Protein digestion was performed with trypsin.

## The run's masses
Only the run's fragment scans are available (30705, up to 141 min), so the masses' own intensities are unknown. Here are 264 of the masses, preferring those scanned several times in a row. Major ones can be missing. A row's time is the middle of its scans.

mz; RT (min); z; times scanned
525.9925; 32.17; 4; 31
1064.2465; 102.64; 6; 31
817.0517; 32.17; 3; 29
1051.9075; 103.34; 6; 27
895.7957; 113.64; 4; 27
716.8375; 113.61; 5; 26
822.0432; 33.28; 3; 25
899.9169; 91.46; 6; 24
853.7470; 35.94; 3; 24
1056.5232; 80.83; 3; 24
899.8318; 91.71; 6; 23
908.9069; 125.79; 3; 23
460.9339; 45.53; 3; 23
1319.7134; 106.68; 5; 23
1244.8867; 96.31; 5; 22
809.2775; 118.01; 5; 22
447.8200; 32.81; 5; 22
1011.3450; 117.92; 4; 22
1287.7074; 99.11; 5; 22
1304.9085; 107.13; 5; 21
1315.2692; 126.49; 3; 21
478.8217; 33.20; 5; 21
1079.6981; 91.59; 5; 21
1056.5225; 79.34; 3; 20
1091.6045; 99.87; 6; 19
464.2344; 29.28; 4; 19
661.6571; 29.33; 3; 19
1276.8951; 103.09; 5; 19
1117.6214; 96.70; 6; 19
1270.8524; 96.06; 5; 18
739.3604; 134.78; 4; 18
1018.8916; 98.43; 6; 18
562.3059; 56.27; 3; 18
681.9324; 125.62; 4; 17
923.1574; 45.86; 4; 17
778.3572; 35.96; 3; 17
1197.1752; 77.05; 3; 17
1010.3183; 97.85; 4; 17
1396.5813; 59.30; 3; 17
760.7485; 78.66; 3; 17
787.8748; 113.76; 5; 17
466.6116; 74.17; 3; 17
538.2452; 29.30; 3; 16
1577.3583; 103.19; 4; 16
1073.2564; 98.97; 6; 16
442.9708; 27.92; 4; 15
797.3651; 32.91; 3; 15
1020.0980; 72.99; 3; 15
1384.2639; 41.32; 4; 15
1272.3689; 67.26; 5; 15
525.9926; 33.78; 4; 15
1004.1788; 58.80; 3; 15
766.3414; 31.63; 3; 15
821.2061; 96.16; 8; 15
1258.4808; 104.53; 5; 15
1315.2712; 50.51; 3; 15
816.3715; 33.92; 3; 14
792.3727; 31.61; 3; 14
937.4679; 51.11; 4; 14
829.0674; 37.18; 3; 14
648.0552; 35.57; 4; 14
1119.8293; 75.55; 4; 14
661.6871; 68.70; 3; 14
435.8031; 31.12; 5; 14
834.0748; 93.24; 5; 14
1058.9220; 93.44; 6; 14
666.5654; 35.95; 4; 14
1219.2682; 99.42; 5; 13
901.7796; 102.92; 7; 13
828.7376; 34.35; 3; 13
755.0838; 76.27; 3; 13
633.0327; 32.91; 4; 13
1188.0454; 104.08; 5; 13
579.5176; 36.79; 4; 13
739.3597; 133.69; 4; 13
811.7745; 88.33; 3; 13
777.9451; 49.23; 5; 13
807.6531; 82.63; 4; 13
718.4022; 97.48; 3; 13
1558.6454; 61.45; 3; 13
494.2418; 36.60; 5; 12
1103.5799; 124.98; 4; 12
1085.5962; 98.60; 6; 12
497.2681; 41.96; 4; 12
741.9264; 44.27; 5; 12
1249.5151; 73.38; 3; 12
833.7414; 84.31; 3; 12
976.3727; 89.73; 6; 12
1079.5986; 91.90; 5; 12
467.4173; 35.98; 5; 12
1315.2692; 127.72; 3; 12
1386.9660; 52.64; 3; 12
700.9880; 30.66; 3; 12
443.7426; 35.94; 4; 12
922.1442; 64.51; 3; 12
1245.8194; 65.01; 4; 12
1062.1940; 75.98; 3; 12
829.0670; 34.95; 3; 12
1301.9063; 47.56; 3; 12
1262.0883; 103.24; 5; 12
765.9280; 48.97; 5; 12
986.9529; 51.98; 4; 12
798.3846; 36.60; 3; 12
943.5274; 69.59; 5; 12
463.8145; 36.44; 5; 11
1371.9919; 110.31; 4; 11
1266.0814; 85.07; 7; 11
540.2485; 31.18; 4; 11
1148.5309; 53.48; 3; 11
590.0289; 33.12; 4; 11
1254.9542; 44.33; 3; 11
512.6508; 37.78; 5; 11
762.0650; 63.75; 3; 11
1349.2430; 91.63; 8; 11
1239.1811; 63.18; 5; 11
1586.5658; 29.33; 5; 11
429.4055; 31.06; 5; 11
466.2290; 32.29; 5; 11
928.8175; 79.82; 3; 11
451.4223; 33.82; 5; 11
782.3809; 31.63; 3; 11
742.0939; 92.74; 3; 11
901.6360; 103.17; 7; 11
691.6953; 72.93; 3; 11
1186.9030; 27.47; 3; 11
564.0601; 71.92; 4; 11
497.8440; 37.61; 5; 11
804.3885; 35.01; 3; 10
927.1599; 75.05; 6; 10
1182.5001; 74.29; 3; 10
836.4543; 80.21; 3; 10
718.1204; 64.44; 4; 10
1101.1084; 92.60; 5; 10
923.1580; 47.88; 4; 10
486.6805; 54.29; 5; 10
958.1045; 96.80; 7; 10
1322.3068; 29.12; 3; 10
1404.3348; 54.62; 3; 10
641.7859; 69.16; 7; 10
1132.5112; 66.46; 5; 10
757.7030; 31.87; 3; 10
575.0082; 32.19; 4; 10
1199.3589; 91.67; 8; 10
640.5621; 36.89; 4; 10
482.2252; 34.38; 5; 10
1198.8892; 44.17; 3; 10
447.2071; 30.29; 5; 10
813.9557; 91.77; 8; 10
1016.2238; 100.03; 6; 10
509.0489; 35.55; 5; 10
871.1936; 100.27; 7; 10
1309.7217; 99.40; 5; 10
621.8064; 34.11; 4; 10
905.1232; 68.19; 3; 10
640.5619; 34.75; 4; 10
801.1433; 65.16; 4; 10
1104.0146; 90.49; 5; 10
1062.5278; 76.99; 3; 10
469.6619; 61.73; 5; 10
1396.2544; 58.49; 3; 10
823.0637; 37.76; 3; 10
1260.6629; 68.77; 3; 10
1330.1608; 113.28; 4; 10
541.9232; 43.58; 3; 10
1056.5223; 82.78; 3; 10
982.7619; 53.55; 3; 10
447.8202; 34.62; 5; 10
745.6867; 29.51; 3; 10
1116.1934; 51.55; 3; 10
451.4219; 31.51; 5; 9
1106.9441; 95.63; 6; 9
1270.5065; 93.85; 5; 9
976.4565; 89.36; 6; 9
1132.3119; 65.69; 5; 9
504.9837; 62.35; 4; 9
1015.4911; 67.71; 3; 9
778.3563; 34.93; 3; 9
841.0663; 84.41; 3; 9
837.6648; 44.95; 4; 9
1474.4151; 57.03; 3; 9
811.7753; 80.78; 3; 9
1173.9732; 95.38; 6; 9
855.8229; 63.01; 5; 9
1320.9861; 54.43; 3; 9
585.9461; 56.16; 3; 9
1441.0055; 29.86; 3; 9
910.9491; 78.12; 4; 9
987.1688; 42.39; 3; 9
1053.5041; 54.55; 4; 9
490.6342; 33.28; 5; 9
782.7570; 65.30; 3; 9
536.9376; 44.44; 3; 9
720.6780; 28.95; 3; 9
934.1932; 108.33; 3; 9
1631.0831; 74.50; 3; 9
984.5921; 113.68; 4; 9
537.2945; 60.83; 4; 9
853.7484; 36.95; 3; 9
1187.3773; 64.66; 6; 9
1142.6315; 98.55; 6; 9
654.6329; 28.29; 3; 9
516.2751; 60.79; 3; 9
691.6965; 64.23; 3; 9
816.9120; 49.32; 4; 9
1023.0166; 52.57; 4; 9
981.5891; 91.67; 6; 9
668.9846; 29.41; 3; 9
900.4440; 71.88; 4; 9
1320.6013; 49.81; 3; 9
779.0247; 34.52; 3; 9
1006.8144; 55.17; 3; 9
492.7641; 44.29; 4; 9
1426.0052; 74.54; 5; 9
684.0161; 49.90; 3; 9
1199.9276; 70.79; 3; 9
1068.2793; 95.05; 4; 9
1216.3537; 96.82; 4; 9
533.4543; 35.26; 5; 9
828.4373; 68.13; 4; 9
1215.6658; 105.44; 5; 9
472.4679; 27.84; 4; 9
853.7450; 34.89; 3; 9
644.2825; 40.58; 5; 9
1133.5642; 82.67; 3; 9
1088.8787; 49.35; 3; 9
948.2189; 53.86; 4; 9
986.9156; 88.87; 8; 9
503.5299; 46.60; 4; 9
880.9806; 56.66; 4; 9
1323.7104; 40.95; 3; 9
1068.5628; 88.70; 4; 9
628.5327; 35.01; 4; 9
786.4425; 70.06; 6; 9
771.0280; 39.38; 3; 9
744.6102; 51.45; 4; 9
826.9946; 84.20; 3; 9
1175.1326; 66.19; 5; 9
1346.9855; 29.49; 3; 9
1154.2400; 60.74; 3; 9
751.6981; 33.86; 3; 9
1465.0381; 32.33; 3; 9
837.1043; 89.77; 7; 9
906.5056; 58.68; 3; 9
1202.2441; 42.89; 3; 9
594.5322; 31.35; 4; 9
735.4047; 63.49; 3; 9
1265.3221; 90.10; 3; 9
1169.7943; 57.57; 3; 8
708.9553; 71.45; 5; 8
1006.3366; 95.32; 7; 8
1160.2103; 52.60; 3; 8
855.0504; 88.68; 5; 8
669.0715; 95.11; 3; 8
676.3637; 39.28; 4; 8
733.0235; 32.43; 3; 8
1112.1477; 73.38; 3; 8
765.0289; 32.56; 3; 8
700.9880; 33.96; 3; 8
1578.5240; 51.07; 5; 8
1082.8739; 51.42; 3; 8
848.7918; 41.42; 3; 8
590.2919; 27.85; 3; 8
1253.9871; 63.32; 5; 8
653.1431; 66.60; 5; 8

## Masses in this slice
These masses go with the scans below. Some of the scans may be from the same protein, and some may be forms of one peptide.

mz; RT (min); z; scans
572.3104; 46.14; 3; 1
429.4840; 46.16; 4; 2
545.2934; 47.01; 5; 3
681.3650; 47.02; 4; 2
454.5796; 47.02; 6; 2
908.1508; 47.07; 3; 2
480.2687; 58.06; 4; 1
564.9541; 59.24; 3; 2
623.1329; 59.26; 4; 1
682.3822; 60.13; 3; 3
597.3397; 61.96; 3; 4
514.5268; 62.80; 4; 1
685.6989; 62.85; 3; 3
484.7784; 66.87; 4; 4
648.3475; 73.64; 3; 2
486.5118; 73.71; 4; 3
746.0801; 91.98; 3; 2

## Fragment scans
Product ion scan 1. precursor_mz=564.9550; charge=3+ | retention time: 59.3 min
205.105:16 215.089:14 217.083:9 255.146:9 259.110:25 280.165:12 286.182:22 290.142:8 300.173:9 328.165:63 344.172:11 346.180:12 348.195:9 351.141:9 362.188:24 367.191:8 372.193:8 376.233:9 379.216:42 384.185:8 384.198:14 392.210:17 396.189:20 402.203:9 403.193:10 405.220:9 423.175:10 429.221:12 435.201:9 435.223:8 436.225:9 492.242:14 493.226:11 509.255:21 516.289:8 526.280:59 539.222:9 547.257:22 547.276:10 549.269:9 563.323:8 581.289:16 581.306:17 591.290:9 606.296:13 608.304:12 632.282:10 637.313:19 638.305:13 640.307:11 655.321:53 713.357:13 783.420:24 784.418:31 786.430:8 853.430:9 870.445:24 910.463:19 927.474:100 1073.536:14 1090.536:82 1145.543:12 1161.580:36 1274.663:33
Peak assignments: 328.165 y5++, 346.180 internal-MTL, 348.195 internal-LAY, 362.188 y3-NH3, 379.216 y3, 392.210 y6++, 402.203 internal-GSKE, 436.225 internal-YGSK, 509.255 y4-NH3, 526.280 y4, 581.289 y10++, 637.313 y5-H2O, 638.305 y5-NH3, 655.321 y5, 783.420 y6, 853.430 y7-NH3, 870.445 y7, 927.474 y8, 1090.536 y9, 1161.580 y10, 1274.663 y11
Plausible peptides: {"SVMTLAYGSKEFGFR": "firm, 99%"}

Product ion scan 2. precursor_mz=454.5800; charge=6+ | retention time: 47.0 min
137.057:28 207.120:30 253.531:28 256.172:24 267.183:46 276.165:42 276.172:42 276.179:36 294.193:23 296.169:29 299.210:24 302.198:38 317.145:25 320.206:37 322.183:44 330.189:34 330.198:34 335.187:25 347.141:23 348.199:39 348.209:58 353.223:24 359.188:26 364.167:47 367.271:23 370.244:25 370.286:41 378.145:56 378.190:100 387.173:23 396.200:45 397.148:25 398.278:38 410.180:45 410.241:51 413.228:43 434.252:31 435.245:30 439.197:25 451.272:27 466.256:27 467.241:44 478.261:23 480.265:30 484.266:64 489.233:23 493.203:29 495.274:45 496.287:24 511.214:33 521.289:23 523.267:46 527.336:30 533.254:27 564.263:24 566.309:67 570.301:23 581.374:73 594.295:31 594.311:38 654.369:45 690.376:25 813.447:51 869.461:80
Peak assignments: 207.120 y3++, 276.165 y2, 299.210 b3, 364.167 internal-EHP, 370.286 a4, 396.200 y3-NH3, 398.278 b4, 413.228 y3, 466.256 y4-H2O, 467.241 y4-NH3, 484.266 y4, 493.203 internal-EEHP, 654.369 y6, 869.461 y9
Plausible peptides: {"LGKVQMLAQAAEEHPLHGGTGIAHTR": "good, 90%"}

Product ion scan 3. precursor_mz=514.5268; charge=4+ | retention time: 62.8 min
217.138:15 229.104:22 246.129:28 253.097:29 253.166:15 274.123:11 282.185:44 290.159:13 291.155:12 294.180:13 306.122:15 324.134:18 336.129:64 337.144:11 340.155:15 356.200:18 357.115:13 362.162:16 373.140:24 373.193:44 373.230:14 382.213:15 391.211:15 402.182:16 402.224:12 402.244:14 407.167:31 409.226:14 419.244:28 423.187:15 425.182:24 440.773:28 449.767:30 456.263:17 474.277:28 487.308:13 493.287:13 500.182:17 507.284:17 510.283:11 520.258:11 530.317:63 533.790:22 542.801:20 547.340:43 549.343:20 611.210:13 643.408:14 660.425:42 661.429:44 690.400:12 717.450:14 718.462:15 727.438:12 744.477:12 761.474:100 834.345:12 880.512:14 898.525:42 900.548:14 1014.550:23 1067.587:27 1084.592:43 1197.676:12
Peak assignments: 373.193 b3, 373.230 internal-LKM, 402.182 internal-C[Carbamidomethyl]LQ, 402.224 y3-NH3, 419.244 y3, 449.767 y7++, 474.277 internal-TLKM, 507.284 y8++, 530.317 y4-NH3, 533.790 y9-H2O++, 542.801 y9++, 547.340 y4, 643.408 y5-NH3, 660.425 y5, 761.474 y6, 880.512 y7-H2O, 898.525 y7, 1084.592 y9, 1197.676 y10
Plausible peptides: {"VLC[Carbamidomethyl]LQDEIADHTLKMLR": "firm, 99%"}

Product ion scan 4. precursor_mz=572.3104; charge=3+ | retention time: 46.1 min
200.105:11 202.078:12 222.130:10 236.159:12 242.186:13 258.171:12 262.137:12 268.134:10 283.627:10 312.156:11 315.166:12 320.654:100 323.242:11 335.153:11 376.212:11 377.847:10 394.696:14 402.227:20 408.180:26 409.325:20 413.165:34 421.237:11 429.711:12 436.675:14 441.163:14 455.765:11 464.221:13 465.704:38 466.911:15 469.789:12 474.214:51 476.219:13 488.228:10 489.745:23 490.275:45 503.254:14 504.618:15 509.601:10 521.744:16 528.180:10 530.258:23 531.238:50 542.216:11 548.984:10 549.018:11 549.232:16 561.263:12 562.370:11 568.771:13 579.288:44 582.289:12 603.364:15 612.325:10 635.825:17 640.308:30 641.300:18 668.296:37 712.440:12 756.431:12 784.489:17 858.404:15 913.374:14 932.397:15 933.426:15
Peak assignments: 408.180 b7++, 465.704 b8++, 474.214 b4, 531.238 b5, 579.288 b10++, 635.825 b11++, 668.296 b6, 913.374 b8-NH3
Plausible peptides: {"ARMDGHFDKVLKQAV": "firm, 99%"}

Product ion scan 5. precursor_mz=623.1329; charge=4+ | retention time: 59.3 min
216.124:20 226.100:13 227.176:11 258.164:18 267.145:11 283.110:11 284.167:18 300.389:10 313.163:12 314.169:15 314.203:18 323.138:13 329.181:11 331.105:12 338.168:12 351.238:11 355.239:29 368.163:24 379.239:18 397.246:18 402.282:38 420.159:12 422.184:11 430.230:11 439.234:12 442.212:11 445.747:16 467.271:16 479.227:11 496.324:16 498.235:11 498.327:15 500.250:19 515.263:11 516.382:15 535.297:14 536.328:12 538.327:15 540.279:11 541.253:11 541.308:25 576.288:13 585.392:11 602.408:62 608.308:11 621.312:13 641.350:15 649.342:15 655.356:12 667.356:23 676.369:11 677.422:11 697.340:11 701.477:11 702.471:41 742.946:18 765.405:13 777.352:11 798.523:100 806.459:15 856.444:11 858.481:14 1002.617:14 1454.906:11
Peak assignments: 227.176 b2, 329.181 internal-QLS, 351.238 y6++, 355.239 b3, 397.246 internal-LPVS, 402.282 y3, 538.327 b5-NH3, 602.408 y5, 701.477 y6, 798.523 y7
Plausible peptides: {"LLQLSQGQAVKGNQLLPVSLVKR": "good, 90%"}

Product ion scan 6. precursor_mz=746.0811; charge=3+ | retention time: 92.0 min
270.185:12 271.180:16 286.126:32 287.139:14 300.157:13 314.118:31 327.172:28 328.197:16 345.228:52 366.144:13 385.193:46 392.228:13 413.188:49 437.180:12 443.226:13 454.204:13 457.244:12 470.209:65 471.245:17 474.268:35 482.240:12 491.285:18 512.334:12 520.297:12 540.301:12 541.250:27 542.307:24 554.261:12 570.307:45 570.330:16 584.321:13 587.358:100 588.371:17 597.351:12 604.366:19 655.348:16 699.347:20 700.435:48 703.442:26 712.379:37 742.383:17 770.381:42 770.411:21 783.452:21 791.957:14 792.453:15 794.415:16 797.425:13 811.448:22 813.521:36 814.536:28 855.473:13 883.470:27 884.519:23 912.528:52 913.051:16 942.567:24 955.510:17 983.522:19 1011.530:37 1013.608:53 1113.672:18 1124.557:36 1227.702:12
Peak assignments: 270.185 internal-GIV, 271.180 y2-NH3, 286.126 a3, 300.157 internal-VAE, 314.118 b3, 328.197 y3-NH3, 345.228 y3, 385.193 a4, 413.188 b4, 457.244 y4-NH3, 470.209 b5, 474.268 y4, 541.250 b6, 554.261 b11-NH3++, 570.330 y5-NH3, 587.358 y5, 700.435 y6, 783.452 y14-NH3++, 791.957 y14++, 792.453 y14++ 13C, 813.521 y7, 912.528 y17++, 942.567 y8, 1013.608 y9, 1124.557 b11, 1227.702 y11
Plausible peptides: {"C[Pyro-carbamidomethyl]GIVGAIAQRDVAEILLEGLR": "fair, 70%"}

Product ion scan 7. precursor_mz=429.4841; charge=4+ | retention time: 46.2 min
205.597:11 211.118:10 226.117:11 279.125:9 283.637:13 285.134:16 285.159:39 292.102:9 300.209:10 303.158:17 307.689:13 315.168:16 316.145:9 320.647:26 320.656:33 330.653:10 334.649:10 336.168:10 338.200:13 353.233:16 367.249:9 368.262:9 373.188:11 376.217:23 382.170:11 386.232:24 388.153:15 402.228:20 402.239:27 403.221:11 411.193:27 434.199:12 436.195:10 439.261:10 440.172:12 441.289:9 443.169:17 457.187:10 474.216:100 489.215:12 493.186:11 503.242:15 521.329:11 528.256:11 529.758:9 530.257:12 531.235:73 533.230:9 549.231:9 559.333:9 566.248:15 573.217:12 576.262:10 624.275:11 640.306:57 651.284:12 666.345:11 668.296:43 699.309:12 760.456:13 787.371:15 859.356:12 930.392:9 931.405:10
The same neutral mass as scan 4, at another charge and at about the same time. Shared peaks include that scan's b4, b5 and b6.
Peak assignments: 211.118 b2-NH3, 334.649 b6++, 457.187 b4-NH3, 474.216 b4, 503.242 a5, 528.256 internal-HFDK, 531.235 b5, 668.296 b6, 930.392 b8
Plausible peptides: {"ARMDGHFDKVLKQAV": "good, 90%"}

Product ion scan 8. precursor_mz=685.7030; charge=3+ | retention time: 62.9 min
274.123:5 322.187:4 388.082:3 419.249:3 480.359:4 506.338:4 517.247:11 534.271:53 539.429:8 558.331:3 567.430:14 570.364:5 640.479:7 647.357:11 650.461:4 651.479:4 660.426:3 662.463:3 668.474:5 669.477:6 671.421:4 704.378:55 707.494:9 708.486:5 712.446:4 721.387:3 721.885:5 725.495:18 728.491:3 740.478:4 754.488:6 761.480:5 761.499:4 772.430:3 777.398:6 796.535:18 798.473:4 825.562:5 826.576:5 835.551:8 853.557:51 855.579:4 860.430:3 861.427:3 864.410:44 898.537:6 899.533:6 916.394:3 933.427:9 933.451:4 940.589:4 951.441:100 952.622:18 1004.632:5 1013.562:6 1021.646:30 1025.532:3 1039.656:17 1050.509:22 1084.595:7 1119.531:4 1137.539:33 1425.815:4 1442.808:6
Same neutral mass as scan 3, in a different charge state and at about the same time. Recurring here: that scan's y3, y5, y6, y7 and y9.
Peak assignments: 419.249 y3, 660.426 y5, 721.387 y12++, 721.885 y12++ 13C, 761.480 y6, 898.537 y7, 899.533 y7 13C, 1013.562 y8, 1084.595 y9
Plausible peptides: {"VLC[Carbamidomethyl]LQDEIADHTLKMLR": "good, 90%"}

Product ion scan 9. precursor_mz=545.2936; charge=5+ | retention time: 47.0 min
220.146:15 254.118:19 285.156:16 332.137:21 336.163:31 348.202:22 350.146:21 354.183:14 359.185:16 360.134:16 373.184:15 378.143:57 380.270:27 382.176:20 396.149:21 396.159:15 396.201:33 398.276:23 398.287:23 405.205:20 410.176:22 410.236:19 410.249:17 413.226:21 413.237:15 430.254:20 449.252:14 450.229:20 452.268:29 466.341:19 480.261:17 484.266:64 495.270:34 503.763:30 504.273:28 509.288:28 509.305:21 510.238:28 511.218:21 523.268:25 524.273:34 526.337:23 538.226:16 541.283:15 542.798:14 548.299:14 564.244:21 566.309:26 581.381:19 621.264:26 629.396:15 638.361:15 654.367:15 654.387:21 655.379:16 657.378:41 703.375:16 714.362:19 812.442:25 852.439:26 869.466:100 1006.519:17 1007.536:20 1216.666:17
Same neutral mass as scan 2, in a different charge state and at about the same time. Shared peaks include that scan's b4, y3, y4, y6 and y9.
Peak assignments: 348.202 internal-HPL, 380.270 b4-H2O, 396.201 y3-NH3, 398.276 b4, 413.226 y3, 484.266 y4, 503.763 y10++, 509.305 b5-NH3, 526.337 b5, 654.367 y6, 657.378 b6, 812.442 y8, 852.439 y9-NH3, 869.466 y9, 1006.519 y10, 1216.666 y12
Plausible peptides: {"LGKVQMLAQAAEEHPLHGGTGIAHTR": "good, 90%"}

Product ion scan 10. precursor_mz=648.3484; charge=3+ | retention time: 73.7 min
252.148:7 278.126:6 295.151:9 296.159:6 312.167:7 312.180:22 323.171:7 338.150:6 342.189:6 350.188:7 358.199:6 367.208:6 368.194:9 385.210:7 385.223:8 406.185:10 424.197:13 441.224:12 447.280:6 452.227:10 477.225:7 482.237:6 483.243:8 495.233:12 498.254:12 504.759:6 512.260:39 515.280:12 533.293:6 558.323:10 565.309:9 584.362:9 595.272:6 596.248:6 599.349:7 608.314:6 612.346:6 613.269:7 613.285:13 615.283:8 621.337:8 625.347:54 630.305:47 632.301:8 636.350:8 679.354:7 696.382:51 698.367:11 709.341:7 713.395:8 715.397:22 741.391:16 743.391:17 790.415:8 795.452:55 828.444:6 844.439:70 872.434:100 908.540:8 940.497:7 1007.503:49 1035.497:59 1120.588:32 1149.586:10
Peak assignments: 295.151 y2-NH3, 312.180 y2, 338.150 internal-AEH, 385.210 internal-ALAE, 385.223 internal-IRD, 424.197 y3-NH3, 441.224 y3, 495.233 y4-NH3, 498.254 b4-NH3, 512.260 y4, 515.280 b4, 608.314 y5-NH3, 613.285 b5-NH3, 625.347 y5, 630.305 b5, 679.354 y6-NH3, 696.382 y6, 715.397 a6, 743.391 b6, 795.452 y7, 844.439 a7, 872.434 b7, 908.540 y8, 1007.503 a8, 1035.497 b8
Plausible peptides: {"MNIRDLEYLVALAEHR": "firm, 99%"}

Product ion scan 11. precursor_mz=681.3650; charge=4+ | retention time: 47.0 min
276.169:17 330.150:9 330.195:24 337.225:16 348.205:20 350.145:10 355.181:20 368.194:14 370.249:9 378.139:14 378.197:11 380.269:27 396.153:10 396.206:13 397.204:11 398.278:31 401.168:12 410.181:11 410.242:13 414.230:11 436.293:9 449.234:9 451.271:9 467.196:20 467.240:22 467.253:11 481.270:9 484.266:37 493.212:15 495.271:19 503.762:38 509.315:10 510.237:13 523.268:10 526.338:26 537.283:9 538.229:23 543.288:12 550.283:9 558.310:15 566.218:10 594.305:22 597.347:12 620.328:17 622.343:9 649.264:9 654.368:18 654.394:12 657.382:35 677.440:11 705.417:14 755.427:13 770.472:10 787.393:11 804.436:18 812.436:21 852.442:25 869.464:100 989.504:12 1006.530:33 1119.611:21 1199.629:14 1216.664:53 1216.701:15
Same neutral mass as scan 9, at another charge and at about the same time. The peaks in common include that scan's b6, y4, y6, y8, y9, y10, y10++ and y12.
Peak assignments: 276.169 y2, 348.205 internal-HPL, 380.269 b4-H2O, 396.153 internal-EEH, 396.206 y3-NH3, 398.278 b4, 401.168 internal-AAEE, 467.240 y4-NH3, 484.266 y4, 503.762 y10++, 509.315 b5-NH3, 526.338 b5, 597.347 y5, 654.368 y6, 657.382 b6, 755.427 y7, 770.472 b7, 812.436 y8, 852.442 y9-NH3, 869.464 y9, 989.504 y10-NH3, 1006.530 y10, 1119.611 y11, 1199.629 y12-NH3, 1216.664 y12
Plausible peptides: {"LGKVQMLAQAAEEHPLHGGTGIAHTR": "firm, 99%"}

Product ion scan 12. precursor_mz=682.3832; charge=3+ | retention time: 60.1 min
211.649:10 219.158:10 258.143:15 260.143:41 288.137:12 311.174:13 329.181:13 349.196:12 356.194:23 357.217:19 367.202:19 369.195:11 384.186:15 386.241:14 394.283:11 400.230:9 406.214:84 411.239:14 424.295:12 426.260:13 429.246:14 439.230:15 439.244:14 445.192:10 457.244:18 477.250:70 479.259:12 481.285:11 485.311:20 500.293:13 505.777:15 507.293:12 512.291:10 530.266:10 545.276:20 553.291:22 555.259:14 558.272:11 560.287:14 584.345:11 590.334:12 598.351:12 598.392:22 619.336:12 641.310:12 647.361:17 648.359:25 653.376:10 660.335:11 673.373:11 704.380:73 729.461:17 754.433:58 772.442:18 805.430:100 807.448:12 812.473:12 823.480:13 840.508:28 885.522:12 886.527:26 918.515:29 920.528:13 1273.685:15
Peak assignments: 260.143 a2, 288.137 b2, 349.196 y3, 356.194 internal-INQ, 357.217 internal-EKV, 386.241 internal-KEK, 406.214 y4, 457.244 internal-NQLT, 477.250 y5, 485.311 internal-KEKV, 500.293 b8++, 545.276 b4, 590.334 y6, 647.361 y7, 673.373 b5, 704.380 y8, 754.433 b6-H2O, 772.442 b6, 805.430 y9, 885.522 b7, 918.515 y10, 1273.685 y13
Plausible peptides: {"TWKEKVINQLTGGLAGMAK": "firm, 99%"}

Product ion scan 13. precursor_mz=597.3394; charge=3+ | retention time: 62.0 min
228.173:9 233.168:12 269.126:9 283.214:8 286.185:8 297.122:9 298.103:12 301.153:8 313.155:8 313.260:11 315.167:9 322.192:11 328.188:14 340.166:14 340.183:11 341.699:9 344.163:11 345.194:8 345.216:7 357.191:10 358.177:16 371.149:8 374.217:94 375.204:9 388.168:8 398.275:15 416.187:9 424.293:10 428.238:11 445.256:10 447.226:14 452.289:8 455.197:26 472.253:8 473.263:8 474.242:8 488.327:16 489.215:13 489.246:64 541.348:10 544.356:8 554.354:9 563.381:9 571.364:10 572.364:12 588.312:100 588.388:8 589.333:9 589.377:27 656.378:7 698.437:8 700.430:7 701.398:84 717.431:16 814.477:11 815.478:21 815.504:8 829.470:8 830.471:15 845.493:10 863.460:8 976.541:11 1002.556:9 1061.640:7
Peak assignments: 228.173 b2, 286.185 b5-H2O++, 301.153 internal-TQA, 313.260 a3, 328.188 internal-LVD, 357.191 y3-NH3, 358.177 internal-TQAG, 374.217 y3, 388.168 internal-QAGM, 473.263 y8++, 488.327 b4, 489.246 y4, 571.364 b5-H2O, 588.312 y5, 589.377 b5, 701.398 y6, 717.431 b6, 814.477 y7, 845.493 b8, 976.541 b9, 1002.556 y9
Plausible peptides: {"KVLFTQAGMLLVDQAR": "firm, 99%"}

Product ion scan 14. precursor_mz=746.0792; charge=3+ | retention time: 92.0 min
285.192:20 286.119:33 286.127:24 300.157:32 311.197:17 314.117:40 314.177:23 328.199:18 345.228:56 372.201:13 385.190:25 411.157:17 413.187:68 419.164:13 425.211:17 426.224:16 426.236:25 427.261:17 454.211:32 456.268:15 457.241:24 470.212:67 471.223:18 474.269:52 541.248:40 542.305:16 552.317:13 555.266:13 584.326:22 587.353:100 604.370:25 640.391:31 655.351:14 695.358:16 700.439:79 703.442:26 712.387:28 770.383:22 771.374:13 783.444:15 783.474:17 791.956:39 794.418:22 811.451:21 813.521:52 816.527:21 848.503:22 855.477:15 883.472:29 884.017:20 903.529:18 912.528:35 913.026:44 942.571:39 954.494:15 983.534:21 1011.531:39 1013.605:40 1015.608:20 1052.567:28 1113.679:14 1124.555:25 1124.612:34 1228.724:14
Peak assignments: 286.119 a3, 300.157 internal-VAE, 314.117 b3, 328.199 y3-NH3, 345.228 y3, 413.187 b4, 427.261 internal-AEIL, 457.241 y4-NH3, 470.212 b5, 474.269 y4, 541.248 b6, 587.353 y5, 700.439 y6, 783.444 y14-NH3++, 791.956 y14++, 813.521 y7, 848.503 y15++, 884.017 y16++, 903.529 y17-H2O++, 912.528 y17++, 913.026 y17++ 13C, 942.571 y8, 1013.605 y9, 1124.555 b11
Plausible peptides: {"C[Pyro-carbamidomethyl]GIVGAIAQRDVAEILLEGLR": "fair, 70%"}

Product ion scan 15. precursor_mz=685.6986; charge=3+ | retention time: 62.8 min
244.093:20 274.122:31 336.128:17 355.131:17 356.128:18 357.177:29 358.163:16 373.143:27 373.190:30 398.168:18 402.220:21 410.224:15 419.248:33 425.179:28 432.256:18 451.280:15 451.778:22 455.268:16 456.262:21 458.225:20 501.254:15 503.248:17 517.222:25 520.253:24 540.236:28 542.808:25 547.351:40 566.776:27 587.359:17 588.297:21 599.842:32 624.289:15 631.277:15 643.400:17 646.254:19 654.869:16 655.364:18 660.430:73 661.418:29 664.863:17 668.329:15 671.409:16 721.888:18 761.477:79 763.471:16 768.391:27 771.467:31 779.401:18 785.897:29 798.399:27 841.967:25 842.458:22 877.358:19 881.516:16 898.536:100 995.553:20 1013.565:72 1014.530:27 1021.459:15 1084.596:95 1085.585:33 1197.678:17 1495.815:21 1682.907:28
The same neutral mass as scan 3, in a different charge state and at about the same time. The peaks in common include scan 3's y3, y4, y5, y6, y7, y9, y9++ and y10.
Peak assignments: 357.177 internal-LQD, 358.163 internal-DEI, 373.190 b3, 402.220 y3-NH3, 419.248 y3, 425.179 internal-ADHT, 542.808 y9++, 547.351 y4, 643.400 y5-NH3, 654.869 y11-H2O++, 655.364 y11-NH3++, 660.430 y5, 761.477 y6, 841.967 y14++, 881.516 y7-NH3, 898.536 y7, 995.553 y8-H2O, 1013.565 y8, 1084.596 y9, 1197.678 y10, 1682.907 y14
Plausible peptides: {"VLC[Carbamidomethyl]LQDEIADHTLKMLR": "firm, 99%"}

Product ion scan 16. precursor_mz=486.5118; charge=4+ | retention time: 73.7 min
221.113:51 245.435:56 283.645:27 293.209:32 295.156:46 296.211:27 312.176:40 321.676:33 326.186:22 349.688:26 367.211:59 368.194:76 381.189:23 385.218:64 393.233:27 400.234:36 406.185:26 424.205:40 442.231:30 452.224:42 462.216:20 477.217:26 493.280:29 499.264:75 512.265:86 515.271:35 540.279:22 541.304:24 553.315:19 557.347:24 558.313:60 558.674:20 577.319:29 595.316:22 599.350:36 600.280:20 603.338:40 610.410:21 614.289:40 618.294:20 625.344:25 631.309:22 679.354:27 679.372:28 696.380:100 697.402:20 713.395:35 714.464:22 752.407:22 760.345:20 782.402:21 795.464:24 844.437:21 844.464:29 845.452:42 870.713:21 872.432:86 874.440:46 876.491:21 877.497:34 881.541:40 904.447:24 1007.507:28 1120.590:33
Same neutral mass as scan 10, in a different charge state and at about the same time. Recurring here: scan 10's b4, b7, y2, y4, y5 and y6.
Peak assignments: 221.113 y3++, 295.156 y2-NH3, 312.176 y2, 385.218 internal-IRD, 499.264 internal-NIRD, 512.265 y4, 515.271 b4, 625.344 y5, 679.354 y6-NH3, 696.380 y6, 844.437 a7, 872.432 b7
Plausible peptides: {"MNIRDLEYLVALAEHR": "good, 90%"}

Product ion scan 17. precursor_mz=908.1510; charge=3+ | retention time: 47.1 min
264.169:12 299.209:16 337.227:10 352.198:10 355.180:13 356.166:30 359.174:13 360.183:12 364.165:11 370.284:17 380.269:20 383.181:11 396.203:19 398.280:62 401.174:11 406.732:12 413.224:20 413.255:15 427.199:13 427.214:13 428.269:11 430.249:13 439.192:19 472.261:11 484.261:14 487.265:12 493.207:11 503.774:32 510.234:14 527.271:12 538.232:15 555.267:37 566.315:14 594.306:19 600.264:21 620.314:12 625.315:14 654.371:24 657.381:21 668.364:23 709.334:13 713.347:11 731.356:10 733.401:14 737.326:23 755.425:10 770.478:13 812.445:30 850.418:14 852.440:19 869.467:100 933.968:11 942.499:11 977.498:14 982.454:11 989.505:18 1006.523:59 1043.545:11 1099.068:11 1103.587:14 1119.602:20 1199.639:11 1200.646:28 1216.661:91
The same neutral mass as scan 11, in a different charge state and at about the same time. The peaks in common include scan 11's y6, y7, y8, y9, y10, y10++, y11 and y12.
Peak assignments: 299.209 b3, 359.174 internal-VQM, 364.165 internal-EHP, 370.284 a4, 380.269 b4-H2O, 396.203 y3-NH3, 398.280 b4, 406.732 y8++, 413.224 y3, 413.255 internal-GKVQ, 472.261 internal-VQML, 484.261 y4, 493.207 internal-EEHP, 503.774 y10++, 654.371 y6, 657.381 b6, 668.364 y13-H2O++, 755.425 y7, 770.478 b7, 812.445 y8, 852.440 y9-NH3, 869.467 y9, 989.505 y10-NH3, 1006.523 y10, 1099.068 y21++, 1119.602 y11, 1199.639 y12-NH3, 1216.661 y12
Plausible peptides: {"LGKVQMLAQAAEEHPLHGGTGIAHTR": "firm, 99%"}

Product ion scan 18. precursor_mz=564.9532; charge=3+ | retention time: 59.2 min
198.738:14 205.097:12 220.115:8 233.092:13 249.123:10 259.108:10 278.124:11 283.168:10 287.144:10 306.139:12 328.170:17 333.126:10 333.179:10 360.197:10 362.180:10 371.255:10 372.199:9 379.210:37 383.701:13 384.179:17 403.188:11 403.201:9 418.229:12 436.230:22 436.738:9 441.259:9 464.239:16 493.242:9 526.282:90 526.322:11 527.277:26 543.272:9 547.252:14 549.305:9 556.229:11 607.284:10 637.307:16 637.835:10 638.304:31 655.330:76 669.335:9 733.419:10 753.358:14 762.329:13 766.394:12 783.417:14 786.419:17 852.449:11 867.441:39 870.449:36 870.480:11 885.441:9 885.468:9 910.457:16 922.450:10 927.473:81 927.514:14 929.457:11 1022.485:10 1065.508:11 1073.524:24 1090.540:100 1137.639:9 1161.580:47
The same precursor as scan 1 and at about the same time. The peaks in common include that scan's y4, y5, y5++, y6, y7, y8, y9 and y10.
Peak assignments: 205.097 internal-FG, 328.170 y5++, 362.180 y3-NH3, 379.210 y3, 383.701 y6-NH3++, 464.239 y8++, 526.282 y4, 637.307 y5-H2O, 637.835 y11++, 638.304 y5-NH3, 655.330 y5, 766.394 b7, 783.417 y6, 852.449 y7-H2O, 870.449 y7, 910.457 y8-NH3, 927.473 y8, 1073.524 y9-NH3, 1090.540 y9, 1161.580 y10
Plausible peptides: {"SVMTLAYGSKEFGFR": "firm, 99%"}

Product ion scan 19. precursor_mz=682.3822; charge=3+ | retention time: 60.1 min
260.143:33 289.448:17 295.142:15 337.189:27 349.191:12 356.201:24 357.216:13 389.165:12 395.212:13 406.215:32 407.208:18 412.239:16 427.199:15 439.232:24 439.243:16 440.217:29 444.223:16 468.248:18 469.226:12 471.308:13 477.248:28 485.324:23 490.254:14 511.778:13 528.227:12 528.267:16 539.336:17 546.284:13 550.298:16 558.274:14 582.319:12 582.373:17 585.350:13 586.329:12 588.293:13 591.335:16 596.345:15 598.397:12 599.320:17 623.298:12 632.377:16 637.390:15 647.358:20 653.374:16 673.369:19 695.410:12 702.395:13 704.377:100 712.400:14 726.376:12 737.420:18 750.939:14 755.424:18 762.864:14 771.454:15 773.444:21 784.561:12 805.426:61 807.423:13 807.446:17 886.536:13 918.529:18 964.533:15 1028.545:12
Same precursor as scan 12 and at about the same time. Shared peaks include scan 12's b5, y3, y4, y5, y7, y8 and y9.
Peak assignments: 260.143 a2, 337.189 b5++, 349.191 y3, 357.216 internal-EKV, 406.215 y4, 444.223 internal-WKE, 477.248 y5, 647.358 y7, 673.369 b5, 704.377 y8, 750.939 y15++, 805.426 y9
Plausible peptides: {"TWKEKVINQLTGGLAGMAK": "good, 90%"}

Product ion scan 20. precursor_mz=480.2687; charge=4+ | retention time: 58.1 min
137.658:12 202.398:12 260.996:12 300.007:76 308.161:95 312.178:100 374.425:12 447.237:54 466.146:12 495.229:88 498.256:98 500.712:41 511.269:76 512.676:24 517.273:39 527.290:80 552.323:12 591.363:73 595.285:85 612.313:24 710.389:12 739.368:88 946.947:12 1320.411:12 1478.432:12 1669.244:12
Peak assignments: 312.178 y2, 498.256 y3, 511.269 b4, 595.285 y4-H2O, 739.368 b6
Plausible peptides: {"QRPELDVRVLVDWHR": "fair, 80%"}

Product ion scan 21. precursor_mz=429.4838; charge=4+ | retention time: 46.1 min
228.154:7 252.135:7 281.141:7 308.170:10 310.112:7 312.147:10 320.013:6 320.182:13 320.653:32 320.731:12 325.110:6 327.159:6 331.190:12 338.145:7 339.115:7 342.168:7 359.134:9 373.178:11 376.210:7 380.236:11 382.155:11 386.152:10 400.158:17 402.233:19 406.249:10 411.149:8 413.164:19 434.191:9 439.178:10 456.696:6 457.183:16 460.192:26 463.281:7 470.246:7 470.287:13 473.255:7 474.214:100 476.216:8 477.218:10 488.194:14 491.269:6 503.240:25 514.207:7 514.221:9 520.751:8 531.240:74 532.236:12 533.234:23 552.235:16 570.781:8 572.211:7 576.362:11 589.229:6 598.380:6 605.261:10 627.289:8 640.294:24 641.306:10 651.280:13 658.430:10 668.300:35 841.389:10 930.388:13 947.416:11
Same precursor as scan 7 and at about the same time. The peaks in common include that scan's b4, b5, b6 and b8.
Peak assignments: 310.112 internal-DGH, 331.190 a3, 456.696 b8-H2O++, 457.183 b4-NH3, 474.214 b4, 503.240 a5, 514.207 b5-NH3, 531.240 b5, 640.294 a6, 668.300 b6, 930.388 b8
Plausible peptides: {"ARMDGHFDKVLKQAV": "good, 90%"}

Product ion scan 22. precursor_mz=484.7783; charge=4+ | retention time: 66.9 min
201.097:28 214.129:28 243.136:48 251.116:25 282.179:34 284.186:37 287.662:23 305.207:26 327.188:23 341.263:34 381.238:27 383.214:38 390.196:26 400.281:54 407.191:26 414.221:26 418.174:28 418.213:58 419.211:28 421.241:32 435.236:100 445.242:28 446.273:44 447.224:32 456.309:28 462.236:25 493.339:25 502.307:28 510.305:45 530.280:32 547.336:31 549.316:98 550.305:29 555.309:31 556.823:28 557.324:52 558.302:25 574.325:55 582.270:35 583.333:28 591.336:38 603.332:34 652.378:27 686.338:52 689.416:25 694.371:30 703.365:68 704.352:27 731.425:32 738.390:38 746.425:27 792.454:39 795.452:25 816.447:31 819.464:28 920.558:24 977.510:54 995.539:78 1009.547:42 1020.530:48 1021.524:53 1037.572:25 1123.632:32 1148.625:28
Peak assignments: 287.662 y4-NH3++, 418.213 y3-NH3, 435.236 y3, 445.242 b4, 446.273 internal-IKGF, 447.224 internal-GFIE, 574.325 y9-H2O++, 583.333 y9++, 591.336 y4, 689.416 y11++, 703.365 y5-NH3, 746.425 y12++, 816.447 y6-NH3, 1020.530 y8-NH3, 1021.524 y8-NH3 13C, 1037.572 y8, 1148.625 y9-NH3
Plausible peptides: {"YALPNVIKGFIERYPR": "good, 90%"}

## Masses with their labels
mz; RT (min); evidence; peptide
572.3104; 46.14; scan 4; ARMDGHFDKVLKQAV
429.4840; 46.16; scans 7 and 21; ARMDGHFDKVLKQAV
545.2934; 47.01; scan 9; LGKVQMLAQAAEEHPLHGGTGIAHTR
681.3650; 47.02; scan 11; LGKVQMLAQAAEEHPLHGGTGIAHTR
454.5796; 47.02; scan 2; LGKVQMLAQAAEEHPLHGGTGIAHTR
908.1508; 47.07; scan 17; LGKVQMLAQAAEEHPLHGGTGIAHTR
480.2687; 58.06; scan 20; QRPELDVRVLVDWHR (uncertain)
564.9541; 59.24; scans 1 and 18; SVMTLAYGSKEFGFR
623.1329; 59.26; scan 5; LLQLSQGQAVKGNQLLPVSLVKR
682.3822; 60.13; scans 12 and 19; TWKEKVINQLTGGLAGMAK
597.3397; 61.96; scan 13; KVLFTQAGMLLVDQAR
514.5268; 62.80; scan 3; VLC[Carbamidomethyl]LQDEIADHTLKMLR
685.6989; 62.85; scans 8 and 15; VLC[Carbamidomethyl]LQDEIADHTLKMLR
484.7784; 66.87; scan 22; YALPNVIKGFIERYPR
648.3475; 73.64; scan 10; MNIRDLEYLVALAEHR
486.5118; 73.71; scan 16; MNIRDLEYLVALAEHR
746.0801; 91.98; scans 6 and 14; C[Pyro-carbamidomethyl]GIVGAIAQRDVAEILLEGLR (uncertain)